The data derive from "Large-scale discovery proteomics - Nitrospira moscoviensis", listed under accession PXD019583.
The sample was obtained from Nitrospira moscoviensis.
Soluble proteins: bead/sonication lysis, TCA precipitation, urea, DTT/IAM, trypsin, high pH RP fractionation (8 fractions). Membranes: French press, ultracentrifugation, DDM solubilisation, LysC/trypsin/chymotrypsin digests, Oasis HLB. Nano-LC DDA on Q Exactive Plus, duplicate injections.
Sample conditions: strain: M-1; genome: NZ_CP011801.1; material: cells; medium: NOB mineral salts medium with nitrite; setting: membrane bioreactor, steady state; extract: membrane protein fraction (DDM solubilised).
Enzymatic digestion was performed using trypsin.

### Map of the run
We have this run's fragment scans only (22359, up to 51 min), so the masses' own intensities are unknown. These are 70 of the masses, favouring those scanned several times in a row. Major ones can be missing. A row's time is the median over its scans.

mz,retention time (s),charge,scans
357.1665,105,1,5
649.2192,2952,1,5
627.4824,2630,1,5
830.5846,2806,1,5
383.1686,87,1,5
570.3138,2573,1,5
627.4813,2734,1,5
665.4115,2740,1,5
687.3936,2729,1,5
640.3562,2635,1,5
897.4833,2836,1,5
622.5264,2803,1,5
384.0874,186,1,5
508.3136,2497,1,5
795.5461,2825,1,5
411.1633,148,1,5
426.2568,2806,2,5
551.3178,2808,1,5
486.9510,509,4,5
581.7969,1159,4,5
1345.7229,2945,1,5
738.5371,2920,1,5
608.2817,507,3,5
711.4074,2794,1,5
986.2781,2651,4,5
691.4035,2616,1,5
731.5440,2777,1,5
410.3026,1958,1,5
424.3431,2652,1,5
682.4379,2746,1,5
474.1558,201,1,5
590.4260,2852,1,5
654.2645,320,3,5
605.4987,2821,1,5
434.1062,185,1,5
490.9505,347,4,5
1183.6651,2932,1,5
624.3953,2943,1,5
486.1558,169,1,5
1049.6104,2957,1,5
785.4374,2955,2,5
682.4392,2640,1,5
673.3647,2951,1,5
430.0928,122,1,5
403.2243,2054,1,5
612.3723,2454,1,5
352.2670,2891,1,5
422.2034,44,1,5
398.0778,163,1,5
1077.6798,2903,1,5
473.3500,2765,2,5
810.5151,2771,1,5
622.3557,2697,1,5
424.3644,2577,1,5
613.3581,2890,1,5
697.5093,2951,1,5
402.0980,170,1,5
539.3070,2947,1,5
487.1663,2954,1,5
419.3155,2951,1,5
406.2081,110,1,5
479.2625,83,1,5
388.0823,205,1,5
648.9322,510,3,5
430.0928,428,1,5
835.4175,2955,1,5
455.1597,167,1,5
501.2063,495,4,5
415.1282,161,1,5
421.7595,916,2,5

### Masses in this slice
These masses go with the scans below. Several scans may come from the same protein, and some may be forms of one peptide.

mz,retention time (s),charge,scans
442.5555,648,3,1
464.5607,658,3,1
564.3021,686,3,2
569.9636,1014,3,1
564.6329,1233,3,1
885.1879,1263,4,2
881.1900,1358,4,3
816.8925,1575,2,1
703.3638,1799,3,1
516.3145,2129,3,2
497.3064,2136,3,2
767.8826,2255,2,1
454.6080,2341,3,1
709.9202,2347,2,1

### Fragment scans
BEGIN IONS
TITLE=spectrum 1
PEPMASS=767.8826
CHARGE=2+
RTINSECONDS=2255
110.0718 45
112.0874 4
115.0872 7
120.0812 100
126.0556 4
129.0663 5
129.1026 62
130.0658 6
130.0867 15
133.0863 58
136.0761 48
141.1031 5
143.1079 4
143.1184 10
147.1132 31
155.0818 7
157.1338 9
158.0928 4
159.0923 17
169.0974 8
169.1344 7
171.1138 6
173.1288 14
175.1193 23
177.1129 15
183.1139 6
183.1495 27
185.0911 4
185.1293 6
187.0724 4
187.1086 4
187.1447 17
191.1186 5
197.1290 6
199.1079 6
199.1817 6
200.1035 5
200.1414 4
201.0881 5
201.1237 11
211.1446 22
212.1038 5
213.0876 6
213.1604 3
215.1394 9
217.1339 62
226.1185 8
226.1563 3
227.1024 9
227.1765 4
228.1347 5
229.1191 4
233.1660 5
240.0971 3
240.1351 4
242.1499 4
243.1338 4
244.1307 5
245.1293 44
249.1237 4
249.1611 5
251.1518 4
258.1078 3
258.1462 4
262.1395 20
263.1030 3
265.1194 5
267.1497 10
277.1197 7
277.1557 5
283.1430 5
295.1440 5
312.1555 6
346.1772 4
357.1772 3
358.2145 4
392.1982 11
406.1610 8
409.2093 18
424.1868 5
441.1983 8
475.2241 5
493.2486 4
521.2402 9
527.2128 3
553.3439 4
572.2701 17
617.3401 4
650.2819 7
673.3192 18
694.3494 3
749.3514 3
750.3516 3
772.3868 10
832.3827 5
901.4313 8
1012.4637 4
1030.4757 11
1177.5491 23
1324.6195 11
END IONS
Possible peptides:
  IPFFEEVTYFDK (confidence 99%)
Protein: Protein HflC (hflC, A0A0K2GHW4)
Interpreted peaks:
120.0812	imm(F)
129.1026	y(1)-H2O+
130.0867	y(1)-NH3+
136.0761	imm(Y)
147.1132	y(1)+
183.1495	a(2)+
211.1446	b(2)+
244.1307	y(2)-H2O+
262.1395	y(2)+
358.2145	b(3)+
392.1982	int PFF
406.1610	int FEE
409.2093	y(3)+
424.1868	int FFE
521.2402	int PFFE
527.2128	int TYFD
572.2701	y(4)+
650.2819	int PFFEE
673.3192	y(5)+
749.3514	int PFFEEV
772.3868	y(6)+
901.4313	y(7)+
1012.4637	y(8)-H2O+
1030.4757	y(8)+
1177.5491	y(9)+
1324.6195	y(10)+

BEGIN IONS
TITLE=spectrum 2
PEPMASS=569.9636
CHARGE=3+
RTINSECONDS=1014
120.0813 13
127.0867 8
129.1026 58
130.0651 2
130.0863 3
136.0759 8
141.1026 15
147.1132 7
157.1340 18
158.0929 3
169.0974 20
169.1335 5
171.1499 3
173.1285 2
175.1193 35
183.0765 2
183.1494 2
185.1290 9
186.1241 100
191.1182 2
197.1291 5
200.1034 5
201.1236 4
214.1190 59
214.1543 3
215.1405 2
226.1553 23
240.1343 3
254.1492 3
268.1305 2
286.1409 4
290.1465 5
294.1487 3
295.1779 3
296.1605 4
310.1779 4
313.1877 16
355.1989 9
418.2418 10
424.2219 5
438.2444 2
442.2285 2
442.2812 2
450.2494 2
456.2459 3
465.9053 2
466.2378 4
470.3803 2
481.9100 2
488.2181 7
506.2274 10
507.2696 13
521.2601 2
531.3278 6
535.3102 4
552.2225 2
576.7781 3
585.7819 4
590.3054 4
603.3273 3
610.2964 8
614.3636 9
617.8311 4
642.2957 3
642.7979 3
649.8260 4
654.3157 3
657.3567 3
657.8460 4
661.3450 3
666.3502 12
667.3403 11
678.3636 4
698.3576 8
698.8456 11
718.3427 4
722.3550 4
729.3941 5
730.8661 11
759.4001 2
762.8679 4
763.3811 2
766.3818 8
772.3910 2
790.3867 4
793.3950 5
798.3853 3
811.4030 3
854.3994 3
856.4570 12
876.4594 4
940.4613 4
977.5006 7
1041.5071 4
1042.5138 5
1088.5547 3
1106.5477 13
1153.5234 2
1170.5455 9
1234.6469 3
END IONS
Possible peptides:
  NVVPKETFDM[Oxidation]IKDR (confidence 99%)
Protein: Uncharacterized protein (NITMOv2_0954, A0A0K2G8V4)
Interpreted peaks:
120.0813	imm(F)
158.0929	y(1)-NH3+
175.1193	y(1)+
186.1241	a(2)+
214.1190	b(2)+
290.1465	y(2)+
295.1779	b(3)-H2O+
296.1605	b(3)-NH3+
313.1877	b(3)+
355.1989	int PKE
418.2418	y(3)+
456.2459	int PKET
465.9053	y(11)+++
521.2601	y(8)++
531.3278	y(4)+
576.7781	y(9)-H2O++
585.7819	y(9)++
614.3636	y(5)-CH4SO+
617.8311	y(10)-CH4SO++
649.8260	y(10)++
666.3502	y(11)-CH4SO++
678.3636	y(5)+
698.3576	y(11)++
718.3427	int PKETFD
729.3941	y(6)-CH4SO+
793.3950	y(6)+
876.4594	y(7)-CH4SO+
940.4613	y(7)+
1041.5071	y(8)+
1042.5138	y(8)+ isotope
1106.5477	y(9)-CH4SO+
1153.5234	y(9)-NH3+
1170.5455	y(9)+
1234.6469	y(10)-CH4SO+

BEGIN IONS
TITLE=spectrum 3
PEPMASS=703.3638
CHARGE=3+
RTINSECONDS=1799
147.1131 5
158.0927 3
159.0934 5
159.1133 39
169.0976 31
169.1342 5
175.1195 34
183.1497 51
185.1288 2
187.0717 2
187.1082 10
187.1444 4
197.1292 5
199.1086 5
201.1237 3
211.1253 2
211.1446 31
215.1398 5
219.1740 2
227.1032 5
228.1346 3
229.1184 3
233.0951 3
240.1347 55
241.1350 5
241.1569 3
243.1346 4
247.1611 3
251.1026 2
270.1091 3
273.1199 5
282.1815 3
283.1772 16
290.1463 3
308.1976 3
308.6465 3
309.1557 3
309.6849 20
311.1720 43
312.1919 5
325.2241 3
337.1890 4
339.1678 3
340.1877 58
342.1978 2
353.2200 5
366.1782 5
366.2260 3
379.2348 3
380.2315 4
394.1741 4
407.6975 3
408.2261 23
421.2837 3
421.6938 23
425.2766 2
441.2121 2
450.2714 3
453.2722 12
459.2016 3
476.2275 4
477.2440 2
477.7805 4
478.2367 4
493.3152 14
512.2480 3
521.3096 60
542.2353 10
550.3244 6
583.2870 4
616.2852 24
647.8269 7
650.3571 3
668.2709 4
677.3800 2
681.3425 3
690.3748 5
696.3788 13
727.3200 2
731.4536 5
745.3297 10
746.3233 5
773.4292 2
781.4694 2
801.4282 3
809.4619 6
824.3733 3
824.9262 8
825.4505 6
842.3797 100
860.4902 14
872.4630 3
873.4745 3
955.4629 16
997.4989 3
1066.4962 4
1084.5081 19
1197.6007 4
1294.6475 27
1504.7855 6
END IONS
Possible peptides: unknown

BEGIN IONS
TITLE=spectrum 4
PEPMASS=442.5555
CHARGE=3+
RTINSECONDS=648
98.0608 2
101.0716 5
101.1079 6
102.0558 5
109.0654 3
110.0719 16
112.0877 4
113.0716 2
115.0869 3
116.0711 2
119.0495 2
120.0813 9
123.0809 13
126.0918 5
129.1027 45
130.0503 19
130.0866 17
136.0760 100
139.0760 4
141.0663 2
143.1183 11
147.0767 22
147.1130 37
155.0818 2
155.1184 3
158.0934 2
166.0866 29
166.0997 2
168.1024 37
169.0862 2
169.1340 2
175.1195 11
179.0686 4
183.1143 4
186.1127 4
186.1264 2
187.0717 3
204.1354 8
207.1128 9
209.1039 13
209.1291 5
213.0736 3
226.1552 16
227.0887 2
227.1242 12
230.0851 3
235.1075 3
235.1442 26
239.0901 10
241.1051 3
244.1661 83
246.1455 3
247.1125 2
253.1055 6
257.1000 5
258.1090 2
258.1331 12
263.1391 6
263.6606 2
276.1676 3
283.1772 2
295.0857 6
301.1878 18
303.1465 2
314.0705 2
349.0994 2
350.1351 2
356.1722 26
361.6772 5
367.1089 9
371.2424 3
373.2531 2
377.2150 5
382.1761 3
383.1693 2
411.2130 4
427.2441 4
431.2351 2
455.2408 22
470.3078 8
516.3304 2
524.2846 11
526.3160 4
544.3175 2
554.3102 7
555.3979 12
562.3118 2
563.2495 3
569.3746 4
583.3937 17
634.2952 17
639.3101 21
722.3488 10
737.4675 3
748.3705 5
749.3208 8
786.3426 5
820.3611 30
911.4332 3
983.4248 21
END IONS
Possible peptides:
  VYADAYRQDPK (confidence 85%)
Protein: Protein HflC (hflC, A0A0K2GHW4)
Interpreted peaks:
101.0716	imm(Q)
101.1079	imm(K)
112.0877	imm(R-NH3)
129.1027	y(1)-H2O+
130.0866	y(1)-NH3+
136.0760	imm(Y)
147.1130	y(1)+
226.1552	y(2)-H2O+
235.1442	a(2)+
244.1661	y(2)+
258.1090	int ADA
263.1391	b(2)+
350.1351	int YAD
Probably mixed in: VM[Oxidation]DFTTR, charge 2, m/z 443.21; its peaks: y(1)+ 175.1195, b(2)+ 247.1125, y(2)+ 276.1676, y(3)+ 377.2150, y(4)+ 524.2846, y(5)+ 639.3101, y(6)+ 786.3426

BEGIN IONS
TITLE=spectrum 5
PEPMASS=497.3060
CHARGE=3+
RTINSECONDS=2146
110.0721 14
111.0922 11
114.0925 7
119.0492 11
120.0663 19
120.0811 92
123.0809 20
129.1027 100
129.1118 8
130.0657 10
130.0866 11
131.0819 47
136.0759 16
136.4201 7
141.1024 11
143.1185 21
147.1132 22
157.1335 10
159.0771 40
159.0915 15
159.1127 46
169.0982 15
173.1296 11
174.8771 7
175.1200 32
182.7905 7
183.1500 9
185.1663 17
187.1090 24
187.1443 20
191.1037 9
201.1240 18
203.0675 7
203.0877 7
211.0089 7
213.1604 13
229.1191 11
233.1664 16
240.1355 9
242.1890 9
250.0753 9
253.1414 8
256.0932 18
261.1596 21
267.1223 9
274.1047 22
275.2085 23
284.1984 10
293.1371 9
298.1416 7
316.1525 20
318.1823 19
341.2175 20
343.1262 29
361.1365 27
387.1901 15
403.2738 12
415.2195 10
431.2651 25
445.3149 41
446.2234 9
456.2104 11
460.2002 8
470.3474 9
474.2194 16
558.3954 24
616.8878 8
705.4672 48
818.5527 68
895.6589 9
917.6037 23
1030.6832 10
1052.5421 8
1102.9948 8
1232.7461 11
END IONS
Possible peptides:
  VSASDLVLFLGLKK (confidence 99%)
Protein: Uncharacterized protein (NITMOv2_0954, A0A0K2G8V4)
Interpreted peaks:
120.0811	imm(F)
129.1027	y(1)-H2O+
130.0866	y(1)-NH3+
147.1132	y(1)+
159.1127	a(2)+
169.0982	b(2)-H2O+
187.1090	b(2)+
240.1355	b(3)-H2O+
256.0932	int ASD-H2O
274.1047	int ASD
275.2085	y(2)+
284.1984	int LGL
298.1416	int SDL-H2O
316.1525	int SDL
318.1823	int FLG
361.1365	int SASD
387.1901	int ASDL
415.2195	int SDLV
431.2651	int LFLG
445.3149	y(4)+
460.2002	b(5)+
558.3954	y(5)+
616.8878	y(11)++
705.4672	y(6)+
818.5527	y(7)+
917.6037	y(8)+
1030.6832	y(9)+
1232.7461	y(11)+

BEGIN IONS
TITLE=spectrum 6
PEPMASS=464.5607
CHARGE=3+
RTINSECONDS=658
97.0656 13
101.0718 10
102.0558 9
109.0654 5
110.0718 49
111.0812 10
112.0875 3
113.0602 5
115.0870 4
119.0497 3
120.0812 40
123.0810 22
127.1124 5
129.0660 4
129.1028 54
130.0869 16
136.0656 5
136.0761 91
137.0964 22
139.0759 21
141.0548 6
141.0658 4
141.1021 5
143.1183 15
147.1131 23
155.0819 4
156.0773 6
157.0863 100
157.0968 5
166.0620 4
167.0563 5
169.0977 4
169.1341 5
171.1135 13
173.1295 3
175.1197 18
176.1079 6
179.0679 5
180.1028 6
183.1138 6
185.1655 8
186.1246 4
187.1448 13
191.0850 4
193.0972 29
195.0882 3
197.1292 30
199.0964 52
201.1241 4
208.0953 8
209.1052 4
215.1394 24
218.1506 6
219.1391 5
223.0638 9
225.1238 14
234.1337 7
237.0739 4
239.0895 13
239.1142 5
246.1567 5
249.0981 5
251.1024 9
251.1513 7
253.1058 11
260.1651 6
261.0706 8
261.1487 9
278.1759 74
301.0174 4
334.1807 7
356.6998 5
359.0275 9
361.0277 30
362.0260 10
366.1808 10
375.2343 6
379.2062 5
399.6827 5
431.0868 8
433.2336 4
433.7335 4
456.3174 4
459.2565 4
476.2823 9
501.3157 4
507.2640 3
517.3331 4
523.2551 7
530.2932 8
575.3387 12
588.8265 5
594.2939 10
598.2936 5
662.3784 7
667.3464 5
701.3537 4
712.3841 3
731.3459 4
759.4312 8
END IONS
Possible peptides:
  ELGYPTHAGTM[Oxidation]AK (confidence 90%)
Protein: Putative nitrate ABC transporter, nitrate binding protein NrtA (NITMOv2_1271, A0A0K2GA00)
Interpreted peaks:
102.0558	a(1)+
110.0718	imm(H)
129.1028	y(1)-H2O+
130.0869	y(1)-NH3+
136.0761	imm(Y)
147.1131	y(1)+
201.1241	y(2)-NH3+
215.1394	a(2)+
218.1506	y(2)+
225.1238	b(2)-H2O+
334.1807	y(7)-CH4SO++
366.1808	y(7)++
459.2565	y(5)-CH4SO+
523.2551	y(5)+
530.2932	y(6)-CH4SO+
594.2939	y(6)+
731.3459	y(7)+

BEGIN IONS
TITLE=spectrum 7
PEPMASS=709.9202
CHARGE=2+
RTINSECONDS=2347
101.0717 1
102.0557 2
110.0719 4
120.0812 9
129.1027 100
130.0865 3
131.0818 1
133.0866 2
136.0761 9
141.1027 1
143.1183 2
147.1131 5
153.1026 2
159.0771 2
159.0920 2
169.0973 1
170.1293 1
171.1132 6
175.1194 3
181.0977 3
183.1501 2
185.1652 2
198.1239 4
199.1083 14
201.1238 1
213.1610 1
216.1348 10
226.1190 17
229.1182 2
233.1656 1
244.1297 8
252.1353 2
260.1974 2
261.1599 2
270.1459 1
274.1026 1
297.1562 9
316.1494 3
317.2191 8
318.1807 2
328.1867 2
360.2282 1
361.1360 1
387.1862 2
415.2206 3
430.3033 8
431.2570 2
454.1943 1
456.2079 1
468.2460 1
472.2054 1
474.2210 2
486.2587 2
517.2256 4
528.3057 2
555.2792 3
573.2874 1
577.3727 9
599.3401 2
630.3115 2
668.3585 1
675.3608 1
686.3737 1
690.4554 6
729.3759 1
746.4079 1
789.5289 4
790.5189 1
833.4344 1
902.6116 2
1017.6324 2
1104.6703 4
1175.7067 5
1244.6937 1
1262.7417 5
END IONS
Possible peptides:
  [Carbamidomethyl]-VSASDLVLFLGLK (confidence 90%)
Protein: Uncharacterized protein (NITMOv2_0954, A0A0K2G8V4)
Interpreted peaks:
120.0812	imm(F)
129.1027	a(1)+
130.0865	y(1)-NH3+
131.0818	int SA-CO
143.1183	int LG-CO
147.1131	y(1)+
159.0771	int SA
171.1132	int LG
185.1652	int LV-CO
201.1238	int DL-CO
213.1610	int LV
216.1348	a(2)+
226.1190	b(2)-H2O+
229.1182	int DL
233.1656	int LF-CO
244.1297	b(2)+
260.1974	y(2)+
261.1599	int LF
274.1026	int ASD
297.1562	b(3)-H2O+
316.1494	int SDL
317.2191	y(3)+
318.1807	int FLG
328.1867	int DLV
360.2282	int VLF
361.1360	int SASD
387.1862	int ASDL
415.2206	int SDLV
430.3033	y(4)+
517.2256	b(5)+
577.3727	y(5)+
630.3115	b(6)+
690.4554	y(6)+
729.3759	b(7)+
789.5289	y(7)+
902.6116	y(8)+
1017.6324	y(9)+
1104.6703	y(10)+
1175.7067	y(11)+
1262.7417	y(12)+

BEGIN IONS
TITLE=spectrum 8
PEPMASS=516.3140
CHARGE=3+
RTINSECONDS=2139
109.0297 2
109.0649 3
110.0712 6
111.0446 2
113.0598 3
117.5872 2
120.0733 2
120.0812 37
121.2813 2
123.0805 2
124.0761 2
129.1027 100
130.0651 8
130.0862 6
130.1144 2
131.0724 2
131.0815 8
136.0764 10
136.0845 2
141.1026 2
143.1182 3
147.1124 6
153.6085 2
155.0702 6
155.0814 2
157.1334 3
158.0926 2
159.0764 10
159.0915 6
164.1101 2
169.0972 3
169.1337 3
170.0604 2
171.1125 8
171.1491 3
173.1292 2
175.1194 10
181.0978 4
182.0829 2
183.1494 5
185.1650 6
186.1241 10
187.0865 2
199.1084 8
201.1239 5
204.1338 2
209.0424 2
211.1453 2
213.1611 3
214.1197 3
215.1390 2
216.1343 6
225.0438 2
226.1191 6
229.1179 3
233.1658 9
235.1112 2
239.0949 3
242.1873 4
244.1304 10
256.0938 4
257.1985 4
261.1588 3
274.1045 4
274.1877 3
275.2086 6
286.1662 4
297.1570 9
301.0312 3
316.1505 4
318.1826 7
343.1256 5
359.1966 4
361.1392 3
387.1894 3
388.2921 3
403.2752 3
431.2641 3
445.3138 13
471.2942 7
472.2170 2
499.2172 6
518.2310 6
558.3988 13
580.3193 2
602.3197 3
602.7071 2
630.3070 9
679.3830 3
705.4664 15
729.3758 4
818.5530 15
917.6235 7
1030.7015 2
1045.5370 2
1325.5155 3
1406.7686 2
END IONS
Compared with scan 5, this peptide measures about 57.02 Da heavier. Recurring here: that scan's y(1)+, y(2)+, y(4)+, y(5)+, y(6)+, y(7)+, y(8)+ and y(9)+. Shifted by that mass: that scan's b(2)+ to 244.1304.
Possible peptides:
  [Carbamidomethyl]-VSASDLVLFLGLKK (confidence 70%)
Protein: Uncharacterized protein (NITMOv2_0954, A0A0K2G8V4), if the peptide is right
Interpreted peaks:
120.0812	imm(F)
129.1027	a(1)+
130.0862	y(1)-NH3+
131.0815	int SA-CO
143.1182	int LG-CO
147.1124	y(1)+
159.0764	int SA
171.1125	int LG
185.1650	int LV-CO
201.1239	int DL-CO
213.1611	int LV
216.1343	a(2)+
226.1191	b(2)-H2O+
229.1179	int DL
233.1658	int LF-CO
242.1873	int LK
244.1304	b(2)+
256.0938	int ASD-H2O
257.1985	y(2)-H2O+
261.1588	int LF
274.1045	int ASD
275.2086	y(2)+
297.1570	b(3)-H2O+
316.1505	int SDL
318.1826	int FLG
387.1894	int ASDL
388.2921	y(3)+
431.2641	int LFLG
445.3138	y(4)+
499.2172	b(5)-H2O+
558.3988	y(5)+
630.3070	b(6)+
705.4664	y(6)+
729.3758	b(7)+
818.5530	y(7)+
917.6235	y(8)+
1030.7015	y(9)+

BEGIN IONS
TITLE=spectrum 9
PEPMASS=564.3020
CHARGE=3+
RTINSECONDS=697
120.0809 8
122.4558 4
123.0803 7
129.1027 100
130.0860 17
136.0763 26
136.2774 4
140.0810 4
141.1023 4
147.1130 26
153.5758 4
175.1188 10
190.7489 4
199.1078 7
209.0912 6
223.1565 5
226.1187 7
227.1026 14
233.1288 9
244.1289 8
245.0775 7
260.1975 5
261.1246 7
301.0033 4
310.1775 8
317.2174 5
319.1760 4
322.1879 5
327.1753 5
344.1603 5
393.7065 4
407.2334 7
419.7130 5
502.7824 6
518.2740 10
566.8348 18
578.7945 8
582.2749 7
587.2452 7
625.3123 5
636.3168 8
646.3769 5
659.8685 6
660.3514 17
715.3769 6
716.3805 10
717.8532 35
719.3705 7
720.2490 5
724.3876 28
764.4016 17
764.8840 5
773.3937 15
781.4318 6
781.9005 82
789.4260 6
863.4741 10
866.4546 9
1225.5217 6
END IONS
Possible peptides:
  KDEADRIVSNRPYK (confidence 99%)
Protein: Uncharacterized protein (NITMOv2_0954, A0A0K2G8V4)
Interpreted peaks:
129.1027	y(1)-H2O+
130.0860	y(1)-NH3+
136.0763	imm(Y)
147.1130	y(1)+
226.1187	b(2)-H2O+
227.1026	b(2)-NH3+
233.1288	int PY-CO
244.1289	b(2)+
245.0775	int DE
261.1246	int PY
310.1775	y(2)+
407.2334	y(3)+
566.8348	y(9)++
659.8685	y(11)++
660.3514	y(5)-NH3+
715.3769	y(12)-H2O++
724.3876	y(12)++
764.4016	y(6)+
773.3937	y(13)-NH3++
781.9005	y(13)++
863.4741	y(7)+

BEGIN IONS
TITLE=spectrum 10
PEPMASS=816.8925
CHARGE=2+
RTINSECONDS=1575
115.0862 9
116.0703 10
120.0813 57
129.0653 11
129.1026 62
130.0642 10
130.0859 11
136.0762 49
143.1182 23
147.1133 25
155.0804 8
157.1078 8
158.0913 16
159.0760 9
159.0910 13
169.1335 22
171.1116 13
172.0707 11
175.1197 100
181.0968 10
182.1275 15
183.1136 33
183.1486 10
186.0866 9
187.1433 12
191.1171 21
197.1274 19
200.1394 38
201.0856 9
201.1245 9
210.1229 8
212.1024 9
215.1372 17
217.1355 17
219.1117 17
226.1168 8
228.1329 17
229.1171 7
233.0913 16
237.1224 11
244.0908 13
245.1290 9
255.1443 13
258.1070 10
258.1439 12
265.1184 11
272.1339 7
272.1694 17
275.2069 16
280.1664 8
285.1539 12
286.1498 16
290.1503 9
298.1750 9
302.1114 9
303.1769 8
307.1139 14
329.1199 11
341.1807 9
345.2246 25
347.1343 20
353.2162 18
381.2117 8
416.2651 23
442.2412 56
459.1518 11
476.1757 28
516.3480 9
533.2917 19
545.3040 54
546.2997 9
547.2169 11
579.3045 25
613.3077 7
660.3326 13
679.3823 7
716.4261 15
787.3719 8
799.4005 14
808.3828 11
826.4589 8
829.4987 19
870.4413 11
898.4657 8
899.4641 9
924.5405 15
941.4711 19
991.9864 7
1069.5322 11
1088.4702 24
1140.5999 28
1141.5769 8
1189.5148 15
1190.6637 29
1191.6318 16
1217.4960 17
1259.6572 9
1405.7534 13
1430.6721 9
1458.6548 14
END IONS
Possible peptides:
  [Formyl]-FGNEAQAARDELQR (confidence 80%)
Protein: Uncharacterized protein (NITMOv2_0954, A0A0K2G8V4), if the peptide is right
Interpreted peaks:
120.0813	imm(F)
157.1078	y(1)-H2O+
158.0913	y(1)-NH3+
175.1197	y(1)+
233.0913	b(2)+
286.1498	y(2)-NH3+
303.1769	y(2)+
329.1199	b(3)-H2O+
347.1343	b(3)+
416.2651	y(3)+
459.1518	b(4)-NH3+
476.1757	b(4)+
545.3040	y(4)+
547.2169	b(5)+
579.3045	y(10)++
660.3326	y(5)+
799.4005	y(6)-NH3+
808.3828	parent-NH3++
870.4413	y(7)-NH3+
941.4711	y(8)-NH3+
1069.5322	y(9)-NH3+
1088.4702	b(10)+
1430.6721	a(13)+
1458.6548	b(13)+

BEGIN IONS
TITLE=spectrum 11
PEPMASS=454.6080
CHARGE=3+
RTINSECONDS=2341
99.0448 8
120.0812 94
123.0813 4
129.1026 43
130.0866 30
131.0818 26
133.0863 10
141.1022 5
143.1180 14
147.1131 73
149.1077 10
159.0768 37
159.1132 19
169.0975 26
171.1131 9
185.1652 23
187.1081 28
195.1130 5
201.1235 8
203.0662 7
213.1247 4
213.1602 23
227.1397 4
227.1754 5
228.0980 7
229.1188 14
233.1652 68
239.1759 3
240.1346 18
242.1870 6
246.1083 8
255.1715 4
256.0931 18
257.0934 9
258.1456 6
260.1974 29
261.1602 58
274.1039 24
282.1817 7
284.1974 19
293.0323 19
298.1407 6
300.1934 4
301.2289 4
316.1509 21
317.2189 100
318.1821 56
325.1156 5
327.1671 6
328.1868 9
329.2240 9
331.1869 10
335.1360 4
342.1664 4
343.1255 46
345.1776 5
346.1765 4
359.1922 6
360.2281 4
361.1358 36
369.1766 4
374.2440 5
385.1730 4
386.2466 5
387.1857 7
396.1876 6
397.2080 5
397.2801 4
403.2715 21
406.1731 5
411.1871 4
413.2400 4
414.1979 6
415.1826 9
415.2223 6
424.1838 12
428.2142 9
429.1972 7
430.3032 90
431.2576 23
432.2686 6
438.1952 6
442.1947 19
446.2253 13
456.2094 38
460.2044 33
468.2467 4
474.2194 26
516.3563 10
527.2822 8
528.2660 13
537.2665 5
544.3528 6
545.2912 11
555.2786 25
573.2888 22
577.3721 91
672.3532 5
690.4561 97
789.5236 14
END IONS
Compared with scan 7, the neutral mass is about 57.02 Da lighter. The peaks in common include scan 7's y(1)+, y(2)+, y(3)+, y(4)+, y(5)+, y(6)+ and y(7)+. Moved by the same mass: that scan's b(2)+ to 187.1081, b(5)+ to 460.2044, b(6)+ to 573.2888, b(7)+ to 672.3532.
Possible peptides:
  VSASDLVLFLGLK (confidence 99%)
Protein: Uncharacterized protein (NITMOv2_0954, A0A0K2G8V4)
Interpreted peaks:
120.0812	imm(F)
129.1026	y(1)-H2O+
130.0866	y(1)-NH3+
131.0818	int SA-CO
143.1180	int LG-CO
147.1131	y(1)+
159.0768	int SA
159.1132	y(3)++
169.0975	b(2)-H2O+
171.1131	int LG
185.1652	int LV-CO
187.1081	b(2)+
201.1235	int DL-CO
203.0662	int SD
213.1602	int LV
228.0980	int SAS-H2O
229.1188	int DL
233.1652	int LF-CO
240.1346	b(3)-H2O+
242.1870	y(2)-H2O+
246.1083	int SAS
256.0931	int ASD-H2O
258.1456	b(3)+
260.1974	y(2)+
261.1602	int LF
274.1039	int ASD
284.1974	int LGL
298.1407	int SDL-H2O
300.1934	y(3)-NH3+
316.1509	int SDL
317.2189	y(3)+
318.1821	int FLG
327.1671	b(4)-H2O+
328.1868	int DLV
345.1776	b(4)+
360.2281	int VLF
361.1358	int SASD
374.2440	int LFL
387.1857	int ASDL
415.2223	int SDLV
430.3032	y(4)+
442.1947	b(5)-H2O+
460.2044	b(5)+
545.2912	a(6)+
555.2786	b(6)-H2O+
573.2888	b(6)+
577.3721	y(5)+
672.3532	b(7)+
690.4561	y(6)+
789.5236	y(7)+

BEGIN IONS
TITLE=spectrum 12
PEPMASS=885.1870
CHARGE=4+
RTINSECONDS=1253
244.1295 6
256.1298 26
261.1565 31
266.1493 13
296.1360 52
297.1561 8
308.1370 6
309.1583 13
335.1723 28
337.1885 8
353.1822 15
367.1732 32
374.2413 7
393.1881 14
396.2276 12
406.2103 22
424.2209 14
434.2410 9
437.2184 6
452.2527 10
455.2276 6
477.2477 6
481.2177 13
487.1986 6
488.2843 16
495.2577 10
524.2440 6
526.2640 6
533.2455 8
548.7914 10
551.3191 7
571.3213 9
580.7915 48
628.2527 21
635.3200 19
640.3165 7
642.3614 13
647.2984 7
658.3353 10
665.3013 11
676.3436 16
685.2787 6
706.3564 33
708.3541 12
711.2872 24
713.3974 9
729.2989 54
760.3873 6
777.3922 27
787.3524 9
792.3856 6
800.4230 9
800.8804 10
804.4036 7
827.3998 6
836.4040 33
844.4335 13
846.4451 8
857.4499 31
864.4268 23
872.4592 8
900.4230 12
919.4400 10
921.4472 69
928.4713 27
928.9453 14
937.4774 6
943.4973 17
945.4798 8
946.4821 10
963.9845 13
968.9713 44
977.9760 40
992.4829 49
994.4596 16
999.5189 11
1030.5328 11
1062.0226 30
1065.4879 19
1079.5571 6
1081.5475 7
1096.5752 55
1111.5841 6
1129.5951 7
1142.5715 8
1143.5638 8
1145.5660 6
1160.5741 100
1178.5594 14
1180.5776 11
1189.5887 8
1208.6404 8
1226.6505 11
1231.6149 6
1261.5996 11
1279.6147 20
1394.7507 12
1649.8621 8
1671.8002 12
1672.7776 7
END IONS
Possible peptides:
  SHAAGGM[Oxidation]TPPAALTPSHAPSVPAPSAPAAGSAAM[Oxidation]NINK (confidence 99%)
Protein: Uncharacterized protein (NITMOv2_0954, A0A0K2G8V4)
Interpreted peaks:
244.1295	y(2)-NH3+
256.1298	int APS
261.1565	y(2)+
266.1493	int PPA
296.1360	b(3)+
297.1561	int PAAG
337.1885	int PPAA
353.1822	int PAPS
367.1732	b(4)+
374.2413	y(3)+
393.1881	int PSHA
424.2209	int PAPSA
452.2527	int PSVPA
455.2276	int PAAGSA
481.2177	b(6)+
488.2843	y(4)+
495.2577	int PSAPAA
524.2440	b(12)-H2O++
533.2455	b(12)++
548.7914	y(12)-CH4SO++
551.3191	int PPAALT
571.3213	y(5)-CH4SO+
580.7915	y(12)++
628.2527	b(7)+
635.3200	y(5)+
640.3165	b(14)++
642.3614	y(6)-CH4SO+
665.3013	b(8)-CH4SO+
706.3564	y(6)+
708.3541	y(15)++
711.2872	b(8)-H2O+
713.3974	y(7)-CH4SO+
729.2989	b(8)+
777.3922	y(7)+
800.4230	y(8)-CH4SO+
800.8804	b(17)++
827.3998	b(18)-H2O++
836.4040	b(18)++
857.4499	y(9)-CH4SO+
864.4268	y(8)+
872.4592	y(28)+++
919.4400	b(20)-H2O++
921.4472	y(9)+
968.9713	b(21)-H2O++
977.9760	b(21)++
992.4829	y(10)+
999.5189	y(11)-CH4SO+
1062.0226	b(23)++
1065.4879	b(12)+
1081.5475	y(23)++
1096.5752	y(12)-CH4SO+
1142.5715	y(12)-H2O+
1143.5638	y(12)-NH3+
1160.5741	y(12)+
1178.5594	b(13)+
1180.5776	y(25)++
1189.5887	b(26)++
1231.6149	y(13)+
1261.5996	b(14)-H2O+
1279.6147	b(14)+
1671.8002	b(18)+

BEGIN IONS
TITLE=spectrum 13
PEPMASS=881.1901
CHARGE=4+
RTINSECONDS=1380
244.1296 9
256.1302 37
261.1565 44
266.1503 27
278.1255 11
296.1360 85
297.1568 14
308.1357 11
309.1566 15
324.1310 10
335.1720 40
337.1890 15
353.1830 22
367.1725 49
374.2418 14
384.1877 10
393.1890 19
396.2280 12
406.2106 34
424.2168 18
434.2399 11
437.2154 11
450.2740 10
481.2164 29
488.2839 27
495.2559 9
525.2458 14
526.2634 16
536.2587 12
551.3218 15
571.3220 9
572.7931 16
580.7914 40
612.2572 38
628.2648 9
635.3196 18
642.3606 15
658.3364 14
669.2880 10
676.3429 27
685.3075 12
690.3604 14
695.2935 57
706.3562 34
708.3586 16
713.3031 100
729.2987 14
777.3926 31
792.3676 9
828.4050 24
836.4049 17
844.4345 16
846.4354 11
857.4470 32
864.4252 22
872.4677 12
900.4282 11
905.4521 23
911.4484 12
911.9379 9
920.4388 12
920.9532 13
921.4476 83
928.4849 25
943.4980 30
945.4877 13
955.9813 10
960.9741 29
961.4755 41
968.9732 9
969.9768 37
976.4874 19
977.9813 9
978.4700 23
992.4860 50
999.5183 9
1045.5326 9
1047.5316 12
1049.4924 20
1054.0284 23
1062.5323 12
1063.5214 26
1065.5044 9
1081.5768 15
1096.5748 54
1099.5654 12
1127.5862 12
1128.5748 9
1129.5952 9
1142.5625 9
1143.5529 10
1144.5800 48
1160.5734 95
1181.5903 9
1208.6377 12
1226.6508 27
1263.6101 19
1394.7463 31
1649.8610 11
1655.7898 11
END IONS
Relative to scan 12, the neutral mass is about 15.99 Da lighter. Recurring here: scan 12's y(6)+, y(7)+, y(8)+, y(9)+, y(10)+, y(12)+, y(12)++ and y(15)++. Shifted by that mass, divided by the ion's charge: that scan's b(7)+ to 612.2572, b(8)+ to 713.3031, b(12)+ to 1049.4924, b(12)++ to 525.2458, b(14)+ to 1263.6101.
Possible peptides:
  SHAAGGMTPPAALTPSHAPSVPAPSAPAAGSAAM[Oxidation]NINK (confidence 99%)
Protein: Uncharacterized protein (NITMOv2_0954, A0A0K2G8V4)
Interpreted peaks:
244.1296	y(2)-NH3+
256.1302	int APS
261.1565	y(2)+
266.1503	int PPA
278.1255	b(3)-H2O+
296.1360	b(3)+
297.1568	int PAAG
337.1890	int PPAA
353.1830	int PAPS
367.1725	b(4)+
374.2418	y(3)+
384.1877	int PAAGS
393.1890	int PSHA
424.2168	int PAPSA
450.2740	int PPAAL
481.2164	b(6)+
488.2839	y(4)+
495.2559	int PSAPAA
525.2458	b(12)++
551.3218	int PPAALT
571.3220	y(5)-CH4SO+
580.7914	y(12)++
612.2572	b(7)+
635.3196	y(5)+
642.3606	y(6)-CH4SO+
685.3075	a(8)+
695.2935	b(8)-H2O+
706.3562	y(6)+
708.3586	y(15)++
713.3031	b(8)+
777.3926	y(7)+
828.4050	b(18)++
857.4470	y(9)-CH4SO+
864.4252	y(8)+
911.4484	b(20)-H2O++
920.4388	b(20)++
921.4476	y(9)+
928.4849	y(10)-CH4SO+
960.9741	b(21)-H2O++
961.4755	b(21)-H2O++ isotope
969.9768	b(21)++
992.4860	y(10)+
999.5183	y(11)-CH4SO+
1049.4924	b(12)+
1054.0284	b(23)++
1063.5214	y(11)+
1096.5748	y(12)-CH4SO+
1142.5625	y(12)-H2O+
1143.5529	y(12)-NH3+
1160.5734	y(12)+
1181.5903	b(26)++
1263.6101	b(14)+
1655.7898	b(18)+

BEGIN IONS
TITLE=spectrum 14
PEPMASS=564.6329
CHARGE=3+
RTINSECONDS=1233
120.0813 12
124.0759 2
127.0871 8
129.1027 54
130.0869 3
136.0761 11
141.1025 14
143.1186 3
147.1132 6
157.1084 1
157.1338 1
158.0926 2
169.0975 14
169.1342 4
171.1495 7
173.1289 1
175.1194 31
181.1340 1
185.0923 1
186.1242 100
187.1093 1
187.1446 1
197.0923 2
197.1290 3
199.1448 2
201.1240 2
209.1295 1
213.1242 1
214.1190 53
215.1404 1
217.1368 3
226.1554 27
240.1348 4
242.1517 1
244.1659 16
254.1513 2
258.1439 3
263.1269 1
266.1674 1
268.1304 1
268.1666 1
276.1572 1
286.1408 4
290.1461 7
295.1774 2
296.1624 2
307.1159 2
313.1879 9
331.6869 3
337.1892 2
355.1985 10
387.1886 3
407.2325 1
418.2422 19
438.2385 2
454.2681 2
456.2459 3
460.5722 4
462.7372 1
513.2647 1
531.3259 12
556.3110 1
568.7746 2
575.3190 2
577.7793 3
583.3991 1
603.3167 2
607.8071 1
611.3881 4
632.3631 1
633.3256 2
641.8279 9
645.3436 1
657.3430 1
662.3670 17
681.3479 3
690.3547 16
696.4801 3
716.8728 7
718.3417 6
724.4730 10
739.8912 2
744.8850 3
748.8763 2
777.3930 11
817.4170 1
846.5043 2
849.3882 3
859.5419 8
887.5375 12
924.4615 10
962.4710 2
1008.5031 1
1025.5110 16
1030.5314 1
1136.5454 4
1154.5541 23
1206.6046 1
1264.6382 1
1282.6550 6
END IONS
Relative to scan 2, this peptide measures about 15.99 Da lighter. The peaks in common include scan 2's b(2)+, b(3)+, y(1)+, y(2)+, y(3)+ and y(4)+. Moved by the same mass, divided by the ion's charge: that scan's y(5)+ to 662.3670, y(6)+ to 777.3930, y(7)+ to 924.4615, y(8)+ to 1025.5110, y(8)++ to 513.2647.
Possible peptides:
  NVVPKETFDMIKDR (confidence 99%)
Protein: Uncharacterized protein (NITMOv2_0954, A0A0K2G8V4)
Interpreted peaks:
120.0813	imm(F)
157.1084	y(1)-H2O+
158.0926	y(1)-NH3+
169.1342	int VP-CO
171.1495	int VV-CO
175.1194	y(1)+
186.1242	a(2)+
197.0923	b(2)-NH3+
197.1290	int VP
199.1448	int VV
214.1190	b(2)+
226.1554	int PK
240.1348	int KE-H2O
258.1439	int KE
266.1674	y(4)++
290.1461	y(2)+
295.1774	b(3)-H2O+
296.1624	b(3)-NH3+
313.1879	b(3)+
331.6869	y(5)++
337.1892	int PKE-H2O
355.1985	int PKE
418.2422	y(3)+
454.2681	int VPKE
456.2459	int PKET
460.5722	y(11)+++
462.7372	y(7)++
513.2647	y(8)++
531.3259	y(4)+
568.7746	y(9)-H2O++
577.7793	y(9)++
603.3167	int PKETF
641.8279	y(10)++
645.3436	y(5)-NH3+
662.3670	y(5)+
681.3479	y(11)-H2O++
690.3547	y(11)++
718.3417	int PKETFD
739.8912	y(12)++
777.3930	y(6)+
924.4615	y(7)+
1025.5110	y(8)+
1030.5314	b(9)+
1136.5454	y(9)-H2O+
1154.5541	y(9)+
1264.6382	y(10)-H2O+
1282.6550	y(10)+

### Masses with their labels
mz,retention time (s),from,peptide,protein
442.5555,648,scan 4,VYADAYRQDPK,hflC
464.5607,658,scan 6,ELGYPTHAGTM[Oxidation]AK,"Putative nitrate ABC transporter, nitrate binding protein NrtA (A0A0K2GA00)"
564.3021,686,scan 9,KDEADRIVSNRPYK,Uncharacterized protein (A0A0K2G8V4)
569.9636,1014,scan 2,NVVPKETFDM[Oxidation]IKDR,Uncharacterized protein (A0A0K2G8V4)
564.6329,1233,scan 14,NVVPKETFDMIKDR,Uncharacterized protein (A0A0K2G8V4)
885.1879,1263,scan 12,SHAAGGM[Oxidation]TPPAALTPSHAPSVPAPSAPAAGSAAM[Oxidation]NINK,Uncharacterized protein (A0A0K2G8V4)
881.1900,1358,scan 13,SHAAGGMTPPAALTPSHAPSVPAPSAPAAGSAAM[Oxidation]NINK,Uncharacterized protein (A0A0K2G8V4)
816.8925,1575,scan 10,[Formyl]-FGNEAQAARDELQR (uncertain),"Uncharacterized protein (A0A0K2G8V4), if the peptide is right"
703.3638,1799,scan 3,not assigned,-
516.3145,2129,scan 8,[Carbamidomethyl]-VSASDLVLFLGLKK (uncertain),"Uncharacterized protein (A0A0K2G8V4), if the peptide is right"
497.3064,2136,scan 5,VSASDLVLFLGLKK,Uncharacterized protein (A0A0K2G8V4)
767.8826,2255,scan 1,IPFFEEVTYFDK,hflC
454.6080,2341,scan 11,VSASDLVLFLGLK,Uncharacterized protein (A0A0K2G8V4)
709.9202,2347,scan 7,[Carbamidomethyl]-VSASDLVLFLGLK,Uncharacterized protein (A0A0K2G8V4)

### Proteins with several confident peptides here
- Scans 1 and 4: 2 peptides of Protein HflC (hflC, A0A0K2GHW4). These scans cover residues 55-66 and 240-250 of its 286 residues.
- Scans 2, 5, 7, 9, 11, 12, 13 and 14: 5 peptides of Uncharacterized protein (NITMOv2_0954, A0A0K2G8V4). These scans cover residues 138-202 and 211-224 of its 229 residues. Scans 8 and 10 may belong here too.